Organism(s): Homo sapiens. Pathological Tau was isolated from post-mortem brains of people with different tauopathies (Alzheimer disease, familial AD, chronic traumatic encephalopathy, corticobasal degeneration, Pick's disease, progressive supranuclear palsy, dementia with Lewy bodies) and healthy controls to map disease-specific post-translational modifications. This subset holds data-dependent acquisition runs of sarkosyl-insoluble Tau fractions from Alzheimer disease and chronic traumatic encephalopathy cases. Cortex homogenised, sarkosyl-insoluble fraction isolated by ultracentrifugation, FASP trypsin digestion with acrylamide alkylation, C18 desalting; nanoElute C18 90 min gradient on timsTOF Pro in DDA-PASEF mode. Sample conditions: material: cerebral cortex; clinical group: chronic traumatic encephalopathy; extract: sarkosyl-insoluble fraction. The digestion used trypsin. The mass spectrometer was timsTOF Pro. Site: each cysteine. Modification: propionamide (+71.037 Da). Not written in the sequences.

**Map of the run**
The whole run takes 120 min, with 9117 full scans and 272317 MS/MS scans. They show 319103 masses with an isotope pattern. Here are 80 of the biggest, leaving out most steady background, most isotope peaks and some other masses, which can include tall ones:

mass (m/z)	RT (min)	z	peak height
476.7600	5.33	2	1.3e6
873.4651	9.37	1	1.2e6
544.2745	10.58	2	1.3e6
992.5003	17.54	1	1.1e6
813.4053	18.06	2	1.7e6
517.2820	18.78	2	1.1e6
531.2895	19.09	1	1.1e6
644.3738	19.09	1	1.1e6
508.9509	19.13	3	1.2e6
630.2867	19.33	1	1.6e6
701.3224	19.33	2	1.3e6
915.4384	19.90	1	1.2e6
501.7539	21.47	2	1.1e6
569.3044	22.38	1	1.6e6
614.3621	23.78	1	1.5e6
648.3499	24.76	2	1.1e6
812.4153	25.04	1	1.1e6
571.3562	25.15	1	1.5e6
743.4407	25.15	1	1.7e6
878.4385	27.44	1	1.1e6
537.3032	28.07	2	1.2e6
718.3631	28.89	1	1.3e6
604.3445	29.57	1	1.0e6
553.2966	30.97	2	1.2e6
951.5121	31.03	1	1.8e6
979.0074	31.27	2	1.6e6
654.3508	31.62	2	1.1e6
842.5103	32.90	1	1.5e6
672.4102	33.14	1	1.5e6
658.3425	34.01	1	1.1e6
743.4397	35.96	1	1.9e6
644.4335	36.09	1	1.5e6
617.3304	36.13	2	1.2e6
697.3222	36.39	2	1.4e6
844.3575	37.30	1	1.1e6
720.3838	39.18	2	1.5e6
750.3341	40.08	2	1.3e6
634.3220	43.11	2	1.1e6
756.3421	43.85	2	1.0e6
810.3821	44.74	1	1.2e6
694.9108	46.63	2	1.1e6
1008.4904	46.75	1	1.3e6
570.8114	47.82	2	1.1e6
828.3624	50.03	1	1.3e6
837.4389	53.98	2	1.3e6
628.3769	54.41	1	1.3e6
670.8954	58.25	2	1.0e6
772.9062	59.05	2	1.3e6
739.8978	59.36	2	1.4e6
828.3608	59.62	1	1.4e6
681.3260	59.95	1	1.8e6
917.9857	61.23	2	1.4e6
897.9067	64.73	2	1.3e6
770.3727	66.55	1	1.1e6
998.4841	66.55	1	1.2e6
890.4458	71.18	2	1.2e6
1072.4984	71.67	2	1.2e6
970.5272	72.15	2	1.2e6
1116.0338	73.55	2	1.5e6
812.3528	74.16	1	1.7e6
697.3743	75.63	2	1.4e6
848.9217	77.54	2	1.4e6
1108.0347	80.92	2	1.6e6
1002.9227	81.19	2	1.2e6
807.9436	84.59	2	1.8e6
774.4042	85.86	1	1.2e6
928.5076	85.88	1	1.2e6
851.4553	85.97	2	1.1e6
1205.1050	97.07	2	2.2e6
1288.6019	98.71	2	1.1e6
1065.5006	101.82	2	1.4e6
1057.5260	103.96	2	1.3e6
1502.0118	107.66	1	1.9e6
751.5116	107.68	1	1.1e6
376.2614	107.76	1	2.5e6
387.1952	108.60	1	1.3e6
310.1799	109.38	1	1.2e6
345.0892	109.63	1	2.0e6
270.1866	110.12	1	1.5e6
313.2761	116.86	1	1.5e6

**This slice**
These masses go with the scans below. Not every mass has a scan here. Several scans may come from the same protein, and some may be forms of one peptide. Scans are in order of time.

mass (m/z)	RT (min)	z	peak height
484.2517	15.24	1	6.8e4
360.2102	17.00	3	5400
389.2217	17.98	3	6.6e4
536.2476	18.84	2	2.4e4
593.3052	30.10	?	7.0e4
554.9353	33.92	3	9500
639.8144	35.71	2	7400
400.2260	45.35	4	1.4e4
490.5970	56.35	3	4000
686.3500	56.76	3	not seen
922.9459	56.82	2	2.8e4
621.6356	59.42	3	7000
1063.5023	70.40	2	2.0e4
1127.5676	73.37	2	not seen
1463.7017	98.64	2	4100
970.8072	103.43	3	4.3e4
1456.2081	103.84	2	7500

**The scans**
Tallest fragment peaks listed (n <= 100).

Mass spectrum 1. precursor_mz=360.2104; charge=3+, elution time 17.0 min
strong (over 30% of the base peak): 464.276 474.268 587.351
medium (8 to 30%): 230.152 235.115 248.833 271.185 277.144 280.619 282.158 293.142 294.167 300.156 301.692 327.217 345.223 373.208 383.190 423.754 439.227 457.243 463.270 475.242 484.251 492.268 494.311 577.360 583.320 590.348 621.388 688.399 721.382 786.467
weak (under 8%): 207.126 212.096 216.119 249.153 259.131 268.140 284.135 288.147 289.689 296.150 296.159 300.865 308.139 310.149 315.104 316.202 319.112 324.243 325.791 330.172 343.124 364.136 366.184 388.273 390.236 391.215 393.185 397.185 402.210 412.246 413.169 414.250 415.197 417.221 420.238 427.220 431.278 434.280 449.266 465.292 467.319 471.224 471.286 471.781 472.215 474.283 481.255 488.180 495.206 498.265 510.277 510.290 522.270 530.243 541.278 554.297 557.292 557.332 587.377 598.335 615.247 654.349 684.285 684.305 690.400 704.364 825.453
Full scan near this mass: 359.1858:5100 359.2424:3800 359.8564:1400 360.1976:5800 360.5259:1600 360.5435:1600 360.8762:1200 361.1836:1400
Plausible peptides: {"HRPTLDALR": "95%"}
From: Spectrin beta chain, non-erythrocytic 2 (SPTBN2, O15020)
Annotation:
y4	474.268
y5	587.351
y6	688.399
y8^2+	471.286
b2	294.167
b3	391.215
b4	492.268
y4-NH3	457.243
b2-NH3	277.144
b3-H2O	373.208
b4-NH3	475.242
a4	464.276
int(LDA)	300.156
int(PTLD)	427.220

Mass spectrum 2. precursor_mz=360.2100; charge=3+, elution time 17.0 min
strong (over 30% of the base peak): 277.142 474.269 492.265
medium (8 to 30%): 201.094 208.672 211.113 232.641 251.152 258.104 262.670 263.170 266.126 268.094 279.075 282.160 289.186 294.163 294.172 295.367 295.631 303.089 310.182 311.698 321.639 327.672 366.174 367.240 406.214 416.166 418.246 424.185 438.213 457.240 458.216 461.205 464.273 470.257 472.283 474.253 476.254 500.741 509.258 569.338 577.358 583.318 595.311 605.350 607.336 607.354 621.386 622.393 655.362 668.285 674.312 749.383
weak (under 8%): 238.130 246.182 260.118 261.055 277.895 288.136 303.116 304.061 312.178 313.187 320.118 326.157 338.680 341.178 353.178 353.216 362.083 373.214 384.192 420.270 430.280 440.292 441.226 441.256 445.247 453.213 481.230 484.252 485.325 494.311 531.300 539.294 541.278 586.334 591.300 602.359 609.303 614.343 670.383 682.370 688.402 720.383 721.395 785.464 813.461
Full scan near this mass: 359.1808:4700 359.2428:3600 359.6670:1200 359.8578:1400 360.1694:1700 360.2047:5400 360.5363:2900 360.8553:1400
Same precursor as scan 1 and at about the same time. Shared peaks include scan 1's b2, b4, y4 and y6.
Plausible peptides: {"HRPTLDALR": "95%"}
From: Spectrin beta chain, non-erythrocytic 2 (SPTBN2, O15020)
Annotation:
y4	474.269
y6	688.402
y7	785.464
b2	294.172
b4	492.265
b5	605.350
b6	720.383
y4-NH3	457.240
y5-H2O	569.338
y6-H2O	670.383
b2-NH3	277.142
b3-H2O	373.214
b4-H2O	474.253
b4-NH3^2+	238.130
a4	464.273
a5	577.358

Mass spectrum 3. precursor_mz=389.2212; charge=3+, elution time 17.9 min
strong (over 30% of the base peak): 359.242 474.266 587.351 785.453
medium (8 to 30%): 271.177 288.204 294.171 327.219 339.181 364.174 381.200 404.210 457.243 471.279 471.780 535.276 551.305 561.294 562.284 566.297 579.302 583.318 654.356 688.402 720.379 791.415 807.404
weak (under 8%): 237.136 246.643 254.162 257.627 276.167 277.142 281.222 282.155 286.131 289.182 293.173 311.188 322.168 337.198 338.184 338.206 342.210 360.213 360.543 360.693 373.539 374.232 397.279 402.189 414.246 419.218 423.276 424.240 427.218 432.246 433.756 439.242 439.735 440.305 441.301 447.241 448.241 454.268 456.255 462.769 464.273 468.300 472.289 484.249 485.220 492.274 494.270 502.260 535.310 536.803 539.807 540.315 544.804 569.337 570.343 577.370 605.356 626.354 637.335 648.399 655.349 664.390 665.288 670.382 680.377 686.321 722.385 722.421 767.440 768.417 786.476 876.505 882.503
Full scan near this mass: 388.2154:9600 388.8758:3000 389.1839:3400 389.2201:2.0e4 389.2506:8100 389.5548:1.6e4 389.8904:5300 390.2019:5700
Compared with scan 1, this peptide measures about 87.03 Da heavier. Recurring here: that scan's y4, y5, y6 and y8^2+. Moved by the same mass: scan 1's b2 to 381.200 (b3 here), b4 to 579.302 (b5 here).
Plausible peptides: {"SHRPTLDALR": "99%"}
From: Spectrin beta chain, non-erythrocytic 2 (SPTBN2, O15020)
Annotation:
y2	288.204
y3	359.242
y4	474.266
y5	587.351
y6	688.402
y7	785.453
y8^2+	471.279
y9^2+	539.807
b3	381.200
b5	579.302
b7	807.404
b7^2+	404.210
b8^2+	439.735
y2-NH3	271.177
y3-NH3	342.210
y4-H2O	456.255
y4-NH3	457.243
y5-H2O	569.337
y6-H2O	670.382
y7-H2O	767.440
y7-NH3	768.417
y8-NH3^2+	462.769
b3-NH3	364.174
b5-H2O	561.294
b5-NH3	562.284
b6-NH3^2+	338.184
a5	551.305
int(RP)	254.162
int(PTLD)	427.218

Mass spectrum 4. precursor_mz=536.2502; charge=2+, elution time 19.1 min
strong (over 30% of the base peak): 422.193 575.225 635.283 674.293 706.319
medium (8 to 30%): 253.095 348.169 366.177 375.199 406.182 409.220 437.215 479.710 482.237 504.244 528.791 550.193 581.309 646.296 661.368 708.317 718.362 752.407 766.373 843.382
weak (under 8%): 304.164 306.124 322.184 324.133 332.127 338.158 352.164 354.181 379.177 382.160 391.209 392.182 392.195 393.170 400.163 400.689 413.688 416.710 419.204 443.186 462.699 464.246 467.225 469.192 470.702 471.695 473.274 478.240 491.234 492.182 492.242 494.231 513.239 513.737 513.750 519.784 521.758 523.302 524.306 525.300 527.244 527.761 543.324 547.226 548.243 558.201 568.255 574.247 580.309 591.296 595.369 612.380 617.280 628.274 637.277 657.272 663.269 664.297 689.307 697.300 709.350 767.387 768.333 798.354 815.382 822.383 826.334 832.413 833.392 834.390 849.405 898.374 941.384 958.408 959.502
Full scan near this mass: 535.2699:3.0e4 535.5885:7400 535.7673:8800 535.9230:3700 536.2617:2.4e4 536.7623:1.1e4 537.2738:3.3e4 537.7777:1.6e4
Plausible peptides: {"LDHAMEAER": "99%"}
From: Spectrin beta chain, non-erythrocytic 2 (SPTBN2, O15020)
Annotation:
y2	304.164
y3	375.199
y4	504.244
y5	635.283
y6	706.319
y7	843.382
y7^2+	422.193
y8	958.408
y8^2+	479.710
b3	366.177
b4	437.215
b5	568.255
b6	697.300
b7	768.333
y8-NH3	941.384
y8-H2O^2+	470.702
b3-H2O	348.169
b4-H2O	419.204
a4	409.220
prec-H2O^2+	527.244
int(DH)	253.095
int(DHA)	324.133
int(AME)	332.127

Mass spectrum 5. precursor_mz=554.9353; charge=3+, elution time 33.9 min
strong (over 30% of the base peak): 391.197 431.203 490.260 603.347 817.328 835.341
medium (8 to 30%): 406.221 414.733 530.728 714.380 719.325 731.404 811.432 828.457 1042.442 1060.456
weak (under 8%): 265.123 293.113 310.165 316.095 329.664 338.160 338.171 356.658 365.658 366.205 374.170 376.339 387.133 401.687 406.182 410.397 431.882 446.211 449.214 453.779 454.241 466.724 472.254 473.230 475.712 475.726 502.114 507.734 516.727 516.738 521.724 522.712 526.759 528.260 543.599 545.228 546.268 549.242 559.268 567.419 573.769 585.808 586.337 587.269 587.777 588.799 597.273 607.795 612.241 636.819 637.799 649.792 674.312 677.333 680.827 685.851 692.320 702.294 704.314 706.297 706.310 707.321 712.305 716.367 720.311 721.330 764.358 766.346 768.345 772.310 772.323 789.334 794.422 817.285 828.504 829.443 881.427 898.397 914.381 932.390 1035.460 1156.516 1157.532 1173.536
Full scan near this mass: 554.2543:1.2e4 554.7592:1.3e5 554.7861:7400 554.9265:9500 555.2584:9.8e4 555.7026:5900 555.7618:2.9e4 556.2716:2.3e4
Plausible peptides: {"EYRPCDPQLVSER": "99%"}
From: Spectrin beta chain, non-erythrocytic 2 (SPTBN2, O15020)
Annotation:
y3	391.197
y4	490.260
y5	603.347
y6	731.404
y6^2+	366.205
y7	828.457
y7^2+	414.733
y9^2+	559.268
y10^2+	607.795
y11^2+	685.851
b2	293.113
b3	449.214
b4	546.268
b5	720.311
b6	835.341
b7	932.390
b8	1060.456
b8^2+	530.728
b9	1173.536
b9^2+	587.269
y3-NH3	374.170
y4-H2O	472.254
y4-NH3	473.230
y6-NH3	714.380
y7-NH3	811.432
y7-NH3^2+	406.221
y11-NH3^2+	677.333
b3-H2O	431.203
b4-H2O	528.260
b5-H2O	702.294
b6-H2O	817.328
b7-H2O	914.381
b8-H2O	1042.442
b8-H2O^2+	521.724
b9-NH3	1156.516
a5	692.320
int(PCD)	387.133
int(PCDPQ)	612.241

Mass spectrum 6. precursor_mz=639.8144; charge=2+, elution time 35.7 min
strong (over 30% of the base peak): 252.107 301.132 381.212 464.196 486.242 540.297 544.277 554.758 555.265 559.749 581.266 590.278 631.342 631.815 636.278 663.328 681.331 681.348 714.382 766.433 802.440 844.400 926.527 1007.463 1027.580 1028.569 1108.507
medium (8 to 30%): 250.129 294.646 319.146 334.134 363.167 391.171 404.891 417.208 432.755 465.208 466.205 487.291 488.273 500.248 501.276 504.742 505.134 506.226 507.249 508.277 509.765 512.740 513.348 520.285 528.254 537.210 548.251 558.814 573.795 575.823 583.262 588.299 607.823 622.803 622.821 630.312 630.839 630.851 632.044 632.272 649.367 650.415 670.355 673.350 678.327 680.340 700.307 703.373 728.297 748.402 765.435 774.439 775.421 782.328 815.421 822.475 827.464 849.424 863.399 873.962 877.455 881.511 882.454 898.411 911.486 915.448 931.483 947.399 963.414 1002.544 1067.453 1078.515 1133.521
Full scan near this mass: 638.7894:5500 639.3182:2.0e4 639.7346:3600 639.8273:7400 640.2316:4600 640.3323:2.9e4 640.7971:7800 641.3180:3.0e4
Plausible peptides: {"VATYYHYFSK": "99%"}
From: Spectrin beta chain, non-erythrocytic 2 (SPTBN2, O15020)
Annotation:
y3	381.212
y4	544.277
y5	681.331
y6	844.400
y7	1007.463
y8	1108.507
y8^2+	554.758
y9^2+	590.278
b7	898.411
y5-H2O	663.328
y9-H2O^2+	581.266
int(YYH)	464.196

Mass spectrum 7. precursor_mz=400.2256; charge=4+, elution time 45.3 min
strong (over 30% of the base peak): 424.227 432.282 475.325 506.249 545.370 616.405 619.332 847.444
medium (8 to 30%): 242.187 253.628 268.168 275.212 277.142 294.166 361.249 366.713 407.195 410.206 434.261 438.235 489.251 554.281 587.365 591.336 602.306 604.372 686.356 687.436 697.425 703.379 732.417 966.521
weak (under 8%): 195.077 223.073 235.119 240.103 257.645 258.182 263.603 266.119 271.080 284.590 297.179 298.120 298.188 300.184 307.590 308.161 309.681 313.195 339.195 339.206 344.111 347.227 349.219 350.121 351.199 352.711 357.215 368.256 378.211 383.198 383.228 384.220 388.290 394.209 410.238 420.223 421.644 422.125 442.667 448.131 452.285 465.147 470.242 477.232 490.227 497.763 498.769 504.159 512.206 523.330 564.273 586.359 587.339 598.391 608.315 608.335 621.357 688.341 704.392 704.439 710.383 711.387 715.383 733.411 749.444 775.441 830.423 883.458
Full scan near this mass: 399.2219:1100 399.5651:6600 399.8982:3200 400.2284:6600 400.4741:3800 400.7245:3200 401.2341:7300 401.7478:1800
Plausible peptides: {"HRPDLLDFESLKK": "99%"}
From: Spectrin beta chain, non-erythrocytic 2 (SPTBN2, O15020)
Annotation:
y2	275.212
y3	388.290
y4	475.325
y5	604.372
b2	294.166
b4	506.249
b4^2+	253.628
b5	619.332
b6	732.417
b6^2+	366.713
b7	847.444
b7^2+	424.227
b8^2+	497.763
y2-NH3	258.182
y5-H2O	586.359
y5-NH3	587.339
b2-NH3	277.142
b5-NH3	602.306
b6-NH3	715.383
b7-NH3	830.423
b8-NH3^2+	489.251
a5	591.336
int(LK)	242.187
int(PDLLD)	554.281

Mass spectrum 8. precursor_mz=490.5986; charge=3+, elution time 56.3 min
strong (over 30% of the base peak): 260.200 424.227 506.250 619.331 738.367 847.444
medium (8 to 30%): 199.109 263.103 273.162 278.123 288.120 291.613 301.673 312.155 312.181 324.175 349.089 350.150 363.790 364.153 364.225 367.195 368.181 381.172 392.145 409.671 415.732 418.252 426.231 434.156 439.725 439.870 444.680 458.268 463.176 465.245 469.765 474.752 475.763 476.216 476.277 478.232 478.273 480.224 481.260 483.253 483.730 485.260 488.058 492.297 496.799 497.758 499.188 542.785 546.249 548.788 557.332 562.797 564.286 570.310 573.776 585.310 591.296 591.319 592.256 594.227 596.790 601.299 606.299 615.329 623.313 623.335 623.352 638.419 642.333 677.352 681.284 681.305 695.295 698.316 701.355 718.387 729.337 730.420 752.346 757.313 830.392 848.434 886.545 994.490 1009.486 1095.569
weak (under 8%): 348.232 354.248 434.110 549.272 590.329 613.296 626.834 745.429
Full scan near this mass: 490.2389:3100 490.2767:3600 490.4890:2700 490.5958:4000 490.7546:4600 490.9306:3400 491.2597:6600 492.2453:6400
Against scan 7, this peptide measures about 128.10 Da lighter. Shared peaks include that scan's b4, b5, b7, b7^2+ and b8^2+. Moved by the same mass: scan 7's y5 to 476.277 (y4 here).
Plausible peptides: {"HRPDLLDFESLK": "99%"}
From: Spectrin beta chain, non-erythrocytic 2 (SPTBN2, O15020)
Annotation:
y2	260.200
y4	476.277
y5	623.335
y6	738.367
y7^2+	426.231
b4	506.250
b5	619.331
b7	847.444
b7^2+	424.227
b8^2+	497.758
y4-H2O	458.268
b10-H2O^2+	596.790
int(FES)	364.153
int(DFE)	392.145
int(PDLLDF)	701.355

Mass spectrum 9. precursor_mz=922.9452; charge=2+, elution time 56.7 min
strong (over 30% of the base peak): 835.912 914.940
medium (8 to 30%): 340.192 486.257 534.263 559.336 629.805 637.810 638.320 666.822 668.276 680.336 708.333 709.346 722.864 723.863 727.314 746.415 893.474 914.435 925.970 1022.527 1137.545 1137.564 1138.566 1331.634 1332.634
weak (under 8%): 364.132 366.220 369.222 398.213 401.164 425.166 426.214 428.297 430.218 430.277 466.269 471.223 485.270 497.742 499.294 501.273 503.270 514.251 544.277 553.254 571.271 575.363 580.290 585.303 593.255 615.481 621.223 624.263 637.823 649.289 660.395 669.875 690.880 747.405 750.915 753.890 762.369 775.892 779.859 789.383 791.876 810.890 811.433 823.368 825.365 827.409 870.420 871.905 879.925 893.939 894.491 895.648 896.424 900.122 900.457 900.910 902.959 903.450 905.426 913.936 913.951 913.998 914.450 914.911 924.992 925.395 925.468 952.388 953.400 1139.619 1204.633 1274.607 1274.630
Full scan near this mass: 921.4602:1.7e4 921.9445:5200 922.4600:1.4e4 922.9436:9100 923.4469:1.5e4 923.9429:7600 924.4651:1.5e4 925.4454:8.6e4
Plausible peptides: {"SSPELGHDEFSTQALAR": "99%"}
From: Spectrin beta chain, non-erythrocytic 2 (SPTBN2, O15020)
Annotation:
y4	430.277
y7	746.415
y8	893.474
y9	1022.527
y10	1137.545
y11	1274.607
y11^2+	637.810
y12	1331.634
y13^2+	722.864
y15^2+	835.912
b4	401.164
b5	514.251
b6	571.271
b7	708.333
b8	823.368
y16-H2O^2+	870.420
a5	486.257
a7	680.336
prec-H2O^2+	913.936
prec-NH3^2+	914.435
int(PELGH)	534.263
y12 M+1	1332.634

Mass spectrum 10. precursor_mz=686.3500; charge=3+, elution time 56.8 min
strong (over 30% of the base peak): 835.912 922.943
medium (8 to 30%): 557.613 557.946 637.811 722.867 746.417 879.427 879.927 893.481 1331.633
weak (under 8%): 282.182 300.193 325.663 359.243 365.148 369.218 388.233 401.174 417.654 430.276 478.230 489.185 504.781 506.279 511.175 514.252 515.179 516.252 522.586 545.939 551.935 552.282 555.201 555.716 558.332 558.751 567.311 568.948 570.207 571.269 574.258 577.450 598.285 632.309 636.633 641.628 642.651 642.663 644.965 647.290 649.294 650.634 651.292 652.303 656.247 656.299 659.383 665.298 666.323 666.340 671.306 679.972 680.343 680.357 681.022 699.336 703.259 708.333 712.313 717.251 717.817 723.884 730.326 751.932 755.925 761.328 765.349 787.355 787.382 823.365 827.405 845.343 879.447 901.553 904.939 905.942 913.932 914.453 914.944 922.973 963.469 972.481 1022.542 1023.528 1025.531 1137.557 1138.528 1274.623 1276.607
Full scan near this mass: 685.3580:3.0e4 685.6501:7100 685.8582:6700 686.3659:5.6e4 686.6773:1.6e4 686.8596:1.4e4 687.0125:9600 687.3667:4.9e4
Against scan 9, the neutral mass is about 212.15 Da heavier. The peaks in common include that scan's y8, y9, y10, y11, y11^2+, y12, y13^2+ and y15^2+.
Plausible peptides: {"LVSSPELGHDEFSTQALAR": "99%"}
From: Spectrin beta chain, non-erythrocytic 2 (SPTBN2, O15020)
Annotation:
y3	359.243
y4	430.276
y5	558.332
y6	659.383
y7	746.417
y8	893.481
y9	1022.542
y10	1137.557
y11	1274.623
y11^2+	637.811
y12	1331.633
y12^2+	666.323
y13^2+	722.867
y14^2+	787.382
y15^2+	835.912
y16^2+	879.427
y17^2+	922.943
y18^2+	972.481
b3	300.193
y15-NH3^2+	827.405
y17-H2O^2+	913.932
y18-H2O^2+	963.469
b3-H2O	282.182
b4-H2O	369.218
prec-H2O^3+	680.343
int(PELGHD)	649.294
y16^2+ M+1	879.927

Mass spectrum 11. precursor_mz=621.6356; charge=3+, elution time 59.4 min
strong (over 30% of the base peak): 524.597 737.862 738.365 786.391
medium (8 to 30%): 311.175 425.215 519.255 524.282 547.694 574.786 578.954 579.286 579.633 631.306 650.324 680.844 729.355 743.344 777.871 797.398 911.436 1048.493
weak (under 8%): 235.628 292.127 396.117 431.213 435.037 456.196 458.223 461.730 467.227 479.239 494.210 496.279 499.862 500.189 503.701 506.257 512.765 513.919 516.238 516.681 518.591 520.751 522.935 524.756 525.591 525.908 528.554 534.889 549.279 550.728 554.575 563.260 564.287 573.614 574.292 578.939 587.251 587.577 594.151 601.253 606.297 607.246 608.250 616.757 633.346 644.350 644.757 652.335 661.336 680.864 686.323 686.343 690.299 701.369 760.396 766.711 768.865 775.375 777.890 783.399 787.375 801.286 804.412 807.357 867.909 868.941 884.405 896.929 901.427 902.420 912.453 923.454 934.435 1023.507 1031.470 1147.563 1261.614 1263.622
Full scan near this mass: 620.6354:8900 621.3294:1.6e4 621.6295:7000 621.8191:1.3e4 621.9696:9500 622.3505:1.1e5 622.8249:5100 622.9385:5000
Plausible peptides: {"AGYPNVNVHNFTTSWR": "99%"}
From: Spectrin beta chain, non-erythrocytic 2 (SPTBN2, O15020)
Annotation:
y4	549.279
y5	650.324
y6	797.398
y7	911.436
y8	1048.493
y8^2+	524.756
y9	1147.563
y9^2+	574.292
y10	1261.614
y10^2+	631.306
y11^2+	680.844
y12^2+	737.862
y13^2+	786.391
y13^3+	524.597
y14^2+	867.909
y14^3+	578.954
b3	292.127
y8-NH3	1031.470
y8-NH3^2+	516.238
y12-NH3^2+	729.355
y13-NH3^2+	777.871
b9-H2O	934.435
b14-NH3^2+	743.344
int(PNVN)	425.215
int(PNVNV)	524.282
y14^3+ M+1	579.286
y12^2+ M+1	738.365

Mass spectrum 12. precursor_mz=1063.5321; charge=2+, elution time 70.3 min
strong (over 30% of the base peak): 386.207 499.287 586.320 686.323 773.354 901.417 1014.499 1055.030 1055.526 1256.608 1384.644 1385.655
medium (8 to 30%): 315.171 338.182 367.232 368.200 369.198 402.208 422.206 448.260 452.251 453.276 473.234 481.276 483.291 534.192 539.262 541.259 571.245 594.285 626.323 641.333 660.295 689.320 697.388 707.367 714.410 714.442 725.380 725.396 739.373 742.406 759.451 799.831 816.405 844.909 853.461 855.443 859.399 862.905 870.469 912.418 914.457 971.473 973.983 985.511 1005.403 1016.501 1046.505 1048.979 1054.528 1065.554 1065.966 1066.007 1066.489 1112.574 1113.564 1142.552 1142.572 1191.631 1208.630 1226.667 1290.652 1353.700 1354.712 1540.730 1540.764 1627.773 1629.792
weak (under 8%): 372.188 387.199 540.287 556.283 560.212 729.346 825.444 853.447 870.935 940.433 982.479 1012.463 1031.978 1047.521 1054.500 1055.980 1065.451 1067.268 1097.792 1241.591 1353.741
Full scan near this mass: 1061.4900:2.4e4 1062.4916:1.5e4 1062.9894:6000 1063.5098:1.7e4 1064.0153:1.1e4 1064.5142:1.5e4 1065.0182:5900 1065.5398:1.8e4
Plausible peptides: {"LANSLSGVQNQLQSFNSYR": "99%"}
From: Spectrin beta chain, non-erythrocytic 2 (SPTBN2, O15020)
Annotation:
y2	338.182
y4	539.262
y5	686.323
y6	773.354
y7	901.417
y8	1014.499
y9	1142.552
y10	1256.608
y11	1384.644
y13	1540.764
y14	1627.773
y15^2+	870.935
y16^2+	914.457
y17^2+	971.473
b4	386.207
b5	499.287
b6	586.320
b8	742.406
b9	870.469
b11	1112.574
b13	1353.700
b4-H2O	368.200
b5-H2O	481.276
b7-NH3	626.323
b8-NH3	725.380
b9-NH3	853.447
b12-NH3	1208.630
a8	714.410
prec-H2O^2+	1054.528
prec-NH3^2+	1055.030
int(SGVQ)	372.188
prec-NH3^2+ M+1	1055.526
b13 M+1	1354.712
y11 M+1	1385.655

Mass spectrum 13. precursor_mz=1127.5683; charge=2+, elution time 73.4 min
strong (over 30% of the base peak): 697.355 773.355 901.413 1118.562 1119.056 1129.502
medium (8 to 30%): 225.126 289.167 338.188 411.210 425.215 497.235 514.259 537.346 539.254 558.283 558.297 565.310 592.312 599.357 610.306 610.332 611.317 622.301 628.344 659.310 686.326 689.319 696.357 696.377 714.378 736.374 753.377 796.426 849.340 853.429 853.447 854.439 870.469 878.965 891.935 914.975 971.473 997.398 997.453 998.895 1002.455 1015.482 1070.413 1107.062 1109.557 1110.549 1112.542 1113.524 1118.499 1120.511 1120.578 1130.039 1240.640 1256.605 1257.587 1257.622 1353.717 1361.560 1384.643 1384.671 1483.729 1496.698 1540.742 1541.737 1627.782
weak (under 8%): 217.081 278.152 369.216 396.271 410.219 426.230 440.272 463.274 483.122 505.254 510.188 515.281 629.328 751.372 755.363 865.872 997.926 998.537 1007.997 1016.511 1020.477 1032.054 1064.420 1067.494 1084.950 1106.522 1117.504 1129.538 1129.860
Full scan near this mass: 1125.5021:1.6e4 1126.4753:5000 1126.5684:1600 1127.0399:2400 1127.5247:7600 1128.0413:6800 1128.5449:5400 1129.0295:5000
Against scan 12, this peptide measures about 128.07 Da heavier. The peaks in common include that scan's y5, y6, y7, y10, y11, y13, y14 and y17^2+. Moved by the same mass: scan 12's b6 to 714.378 (b7 here), b8 to 870.469 (b9 here), b9 to 998.537 (b10 here), b11 to 1240.640 (b12 here).
Plausible peptides: {"QLANSLSGVQNQLQSFNSYR": "99%"}
From: Spectrin beta chain, non-erythrocytic 2 (SPTBN2, O15020)
Annotation:
y2	338.188
y3	425.215
y4	539.254
y5	686.326
y6	773.355
y7	901.413
y10	1256.605
y11	1384.671
y12	1483.729
y13	1540.742
y14	1627.782
y17^2+	971.473
b5	514.259
b7	714.378
b9	870.469
b10	998.537
b12	1240.640
b13	1353.717
b2-NH3	225.126
b5-NH3	497.235
b6-NH3	610.332
b7-H2O	696.377
b7-NH3	697.355
b8-H2O	753.377
b9-NH3	853.447
prec-H2O^2+	1118.562
prec-NH3^2+	1119.056
y13 M+1	1541.737

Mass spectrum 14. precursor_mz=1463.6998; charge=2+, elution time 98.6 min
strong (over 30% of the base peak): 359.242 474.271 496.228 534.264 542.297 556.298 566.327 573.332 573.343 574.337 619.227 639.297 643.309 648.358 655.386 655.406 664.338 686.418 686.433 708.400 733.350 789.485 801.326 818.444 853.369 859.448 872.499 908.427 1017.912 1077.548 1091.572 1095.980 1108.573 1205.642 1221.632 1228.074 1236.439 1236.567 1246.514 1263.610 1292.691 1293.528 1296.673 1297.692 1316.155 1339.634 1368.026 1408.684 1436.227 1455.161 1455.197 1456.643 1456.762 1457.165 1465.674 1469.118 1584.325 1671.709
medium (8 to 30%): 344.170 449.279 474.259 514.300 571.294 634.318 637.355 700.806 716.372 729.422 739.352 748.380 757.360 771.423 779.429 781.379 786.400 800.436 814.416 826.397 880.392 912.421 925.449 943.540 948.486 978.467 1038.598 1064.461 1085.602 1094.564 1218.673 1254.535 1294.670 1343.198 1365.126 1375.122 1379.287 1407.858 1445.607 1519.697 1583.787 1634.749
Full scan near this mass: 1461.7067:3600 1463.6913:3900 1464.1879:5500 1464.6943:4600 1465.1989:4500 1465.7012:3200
Plausible peptides: {"LAQAASLYQFQADANDM(+15.99)EAWLVDALR": "99%"}
From: Spectrin beta chain, non-erythrocytic 2 (SPTBN2, O15020)
Annotation:
y3	359.242
y4	474.271
y5	573.332
y6	686.418
y7	872.499
y8	943.540
y13	1519.697
y14	1634.749
y21^2+	1236.567
b6	542.297
b7	655.386
b8	818.444
b11	1221.632
y16-H2O^2+	908.427
y21-NH3^2+	1228.074
b7-H2O	637.355
b8-H2O	800.436
a6	514.300
prec-NH3^2+	1455.197

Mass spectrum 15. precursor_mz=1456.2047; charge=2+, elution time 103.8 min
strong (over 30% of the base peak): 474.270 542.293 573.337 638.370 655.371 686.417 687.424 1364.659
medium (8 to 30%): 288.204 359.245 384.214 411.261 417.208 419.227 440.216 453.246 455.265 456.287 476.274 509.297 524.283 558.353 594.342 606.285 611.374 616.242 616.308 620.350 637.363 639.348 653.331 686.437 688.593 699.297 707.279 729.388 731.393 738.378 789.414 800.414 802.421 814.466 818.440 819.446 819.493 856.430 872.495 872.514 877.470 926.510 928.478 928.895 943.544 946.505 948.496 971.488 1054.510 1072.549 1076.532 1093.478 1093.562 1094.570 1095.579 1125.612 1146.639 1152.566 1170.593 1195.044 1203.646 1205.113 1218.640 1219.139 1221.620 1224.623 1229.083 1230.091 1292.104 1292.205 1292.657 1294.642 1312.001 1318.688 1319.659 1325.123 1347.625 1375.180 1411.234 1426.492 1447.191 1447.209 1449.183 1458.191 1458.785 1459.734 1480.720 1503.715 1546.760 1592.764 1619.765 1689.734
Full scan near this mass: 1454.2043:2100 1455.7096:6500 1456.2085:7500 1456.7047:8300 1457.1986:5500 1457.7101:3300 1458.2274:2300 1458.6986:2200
Plausible peptides: {"LAQAASLYQFQADANDMEAWLVDALR picked at isotope +1": "90%", "LAQAASLYQFQADAN(+0.98)DMEAWLVDALR": "5%"}
From: Spectrin beta chain, non-erythrocytic 2 (SPTBN2, O15020)
Annotation, taking the likeliest candidate:
y2	288.204
y3	359.245
y4	474.270
y5	573.337
y6	686.417
y7	872.495
y8	943.544
y13	1503.715
b5	455.265
b6	542.293
b7	655.371
b8	818.440
b9	946.505
b10	1093.562
b11	1221.620
b12	1292.657
b15	1592.764
y8-NH3	926.510
b6-H2O	524.283
b7-H2O	637.363
b9-H2O	928.478
b10-NH3	1076.532
prec-NH3^2+	1447.191
b7-H2O M+1	638.370
y6 M+1	687.424
b8 M+1	819.446
b10 M+1	1094.570
b10 M+2	1095.579

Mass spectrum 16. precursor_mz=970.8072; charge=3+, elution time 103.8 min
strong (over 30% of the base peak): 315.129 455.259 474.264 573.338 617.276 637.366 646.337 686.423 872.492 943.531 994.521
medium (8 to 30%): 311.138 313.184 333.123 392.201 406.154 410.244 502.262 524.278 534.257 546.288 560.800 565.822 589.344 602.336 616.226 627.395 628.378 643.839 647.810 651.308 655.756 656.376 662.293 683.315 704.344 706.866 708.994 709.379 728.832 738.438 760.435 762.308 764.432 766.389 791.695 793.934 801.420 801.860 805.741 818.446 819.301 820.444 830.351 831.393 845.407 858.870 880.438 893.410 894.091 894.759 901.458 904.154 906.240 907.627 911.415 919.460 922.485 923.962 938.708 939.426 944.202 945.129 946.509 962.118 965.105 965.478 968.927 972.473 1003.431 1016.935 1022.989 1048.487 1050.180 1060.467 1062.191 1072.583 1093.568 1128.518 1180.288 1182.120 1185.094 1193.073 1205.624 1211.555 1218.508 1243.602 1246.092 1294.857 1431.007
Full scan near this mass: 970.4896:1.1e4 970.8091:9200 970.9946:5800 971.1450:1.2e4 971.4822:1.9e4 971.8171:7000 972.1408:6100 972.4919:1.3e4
Against scan 14, the neutral mass is about 15.99 Da lighter. The peaks in common include that scan's b8, y4, y5, y6, y7 and y8.
Plausible peptides: {"LAQAASLYQFQADANDMEAWLVDALR": "99%"}
From: Spectrin beta chain, non-erythrocytic 2 (SPTBN2, O15020)
Annotation:
y4	474.264
y5	573.338
y6	686.423
y7	872.492
y8	943.531
y9	1072.583
y15^2+	845.407
y19^2+	1128.518
b3	313.184
b5	455.259
b8	818.446
b9	946.509
b10	1093.568
y11-NH3^2+	651.308
b6-H2O	524.278
b7-H2O	637.366
b8-NH3	801.420
int(QAD)	315.129

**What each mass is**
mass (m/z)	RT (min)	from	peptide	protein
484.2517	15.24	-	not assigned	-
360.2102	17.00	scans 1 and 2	HRPTLDALR	SPTBN2
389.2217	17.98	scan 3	SHRPTLDALR	SPTBN2
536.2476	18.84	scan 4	LDHAMEAER	SPTBN2
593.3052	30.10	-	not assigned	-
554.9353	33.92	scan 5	EYRPCDPQLVSER	SPTBN2
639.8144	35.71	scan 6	VATYYHYFSK	SPTBN2
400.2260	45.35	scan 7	HRPDLLDFESLKK	SPTBN2
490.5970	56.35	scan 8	HRPDLLDFESLK	SPTBN2
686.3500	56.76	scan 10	LVSSPELGHDEFSTQALAR	SPTBN2
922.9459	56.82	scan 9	SSPELGHDEFSTQALAR	SPTBN2
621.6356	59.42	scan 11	AGYPNVNVHNFTTSWR	SPTBN2
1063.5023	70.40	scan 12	LANSLSGVQNQLQSFNSYR	SPTBN2
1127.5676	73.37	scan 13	QLANSLSGVQNQLQSFNSYR	SPTBN2
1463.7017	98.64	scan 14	LAQAASLYQFQADANDM(+15.99)EAWLVDALR	SPTBN2
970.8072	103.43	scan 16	LAQAASLYQFQADANDMEAWLVDALR	SPTBN2
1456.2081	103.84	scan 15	LAQAASLYQFQADANDMEAWLVDALR picked at isotope +1	SPTBN2

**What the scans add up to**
- Scans 1, 2, 3, 4, 5, 6, 7, 8, 9, 10, 11, 12, 13, 14, 15 and 16: 13 peptides of Spectrin beta chain, non-erythrocytic 2 (SPTBN2, O15020). These scans cover residues 191-206, 218-230, 273-282, 297-305, 332-351, 603-615, 743-787 and 798-807 of its 2390 residues.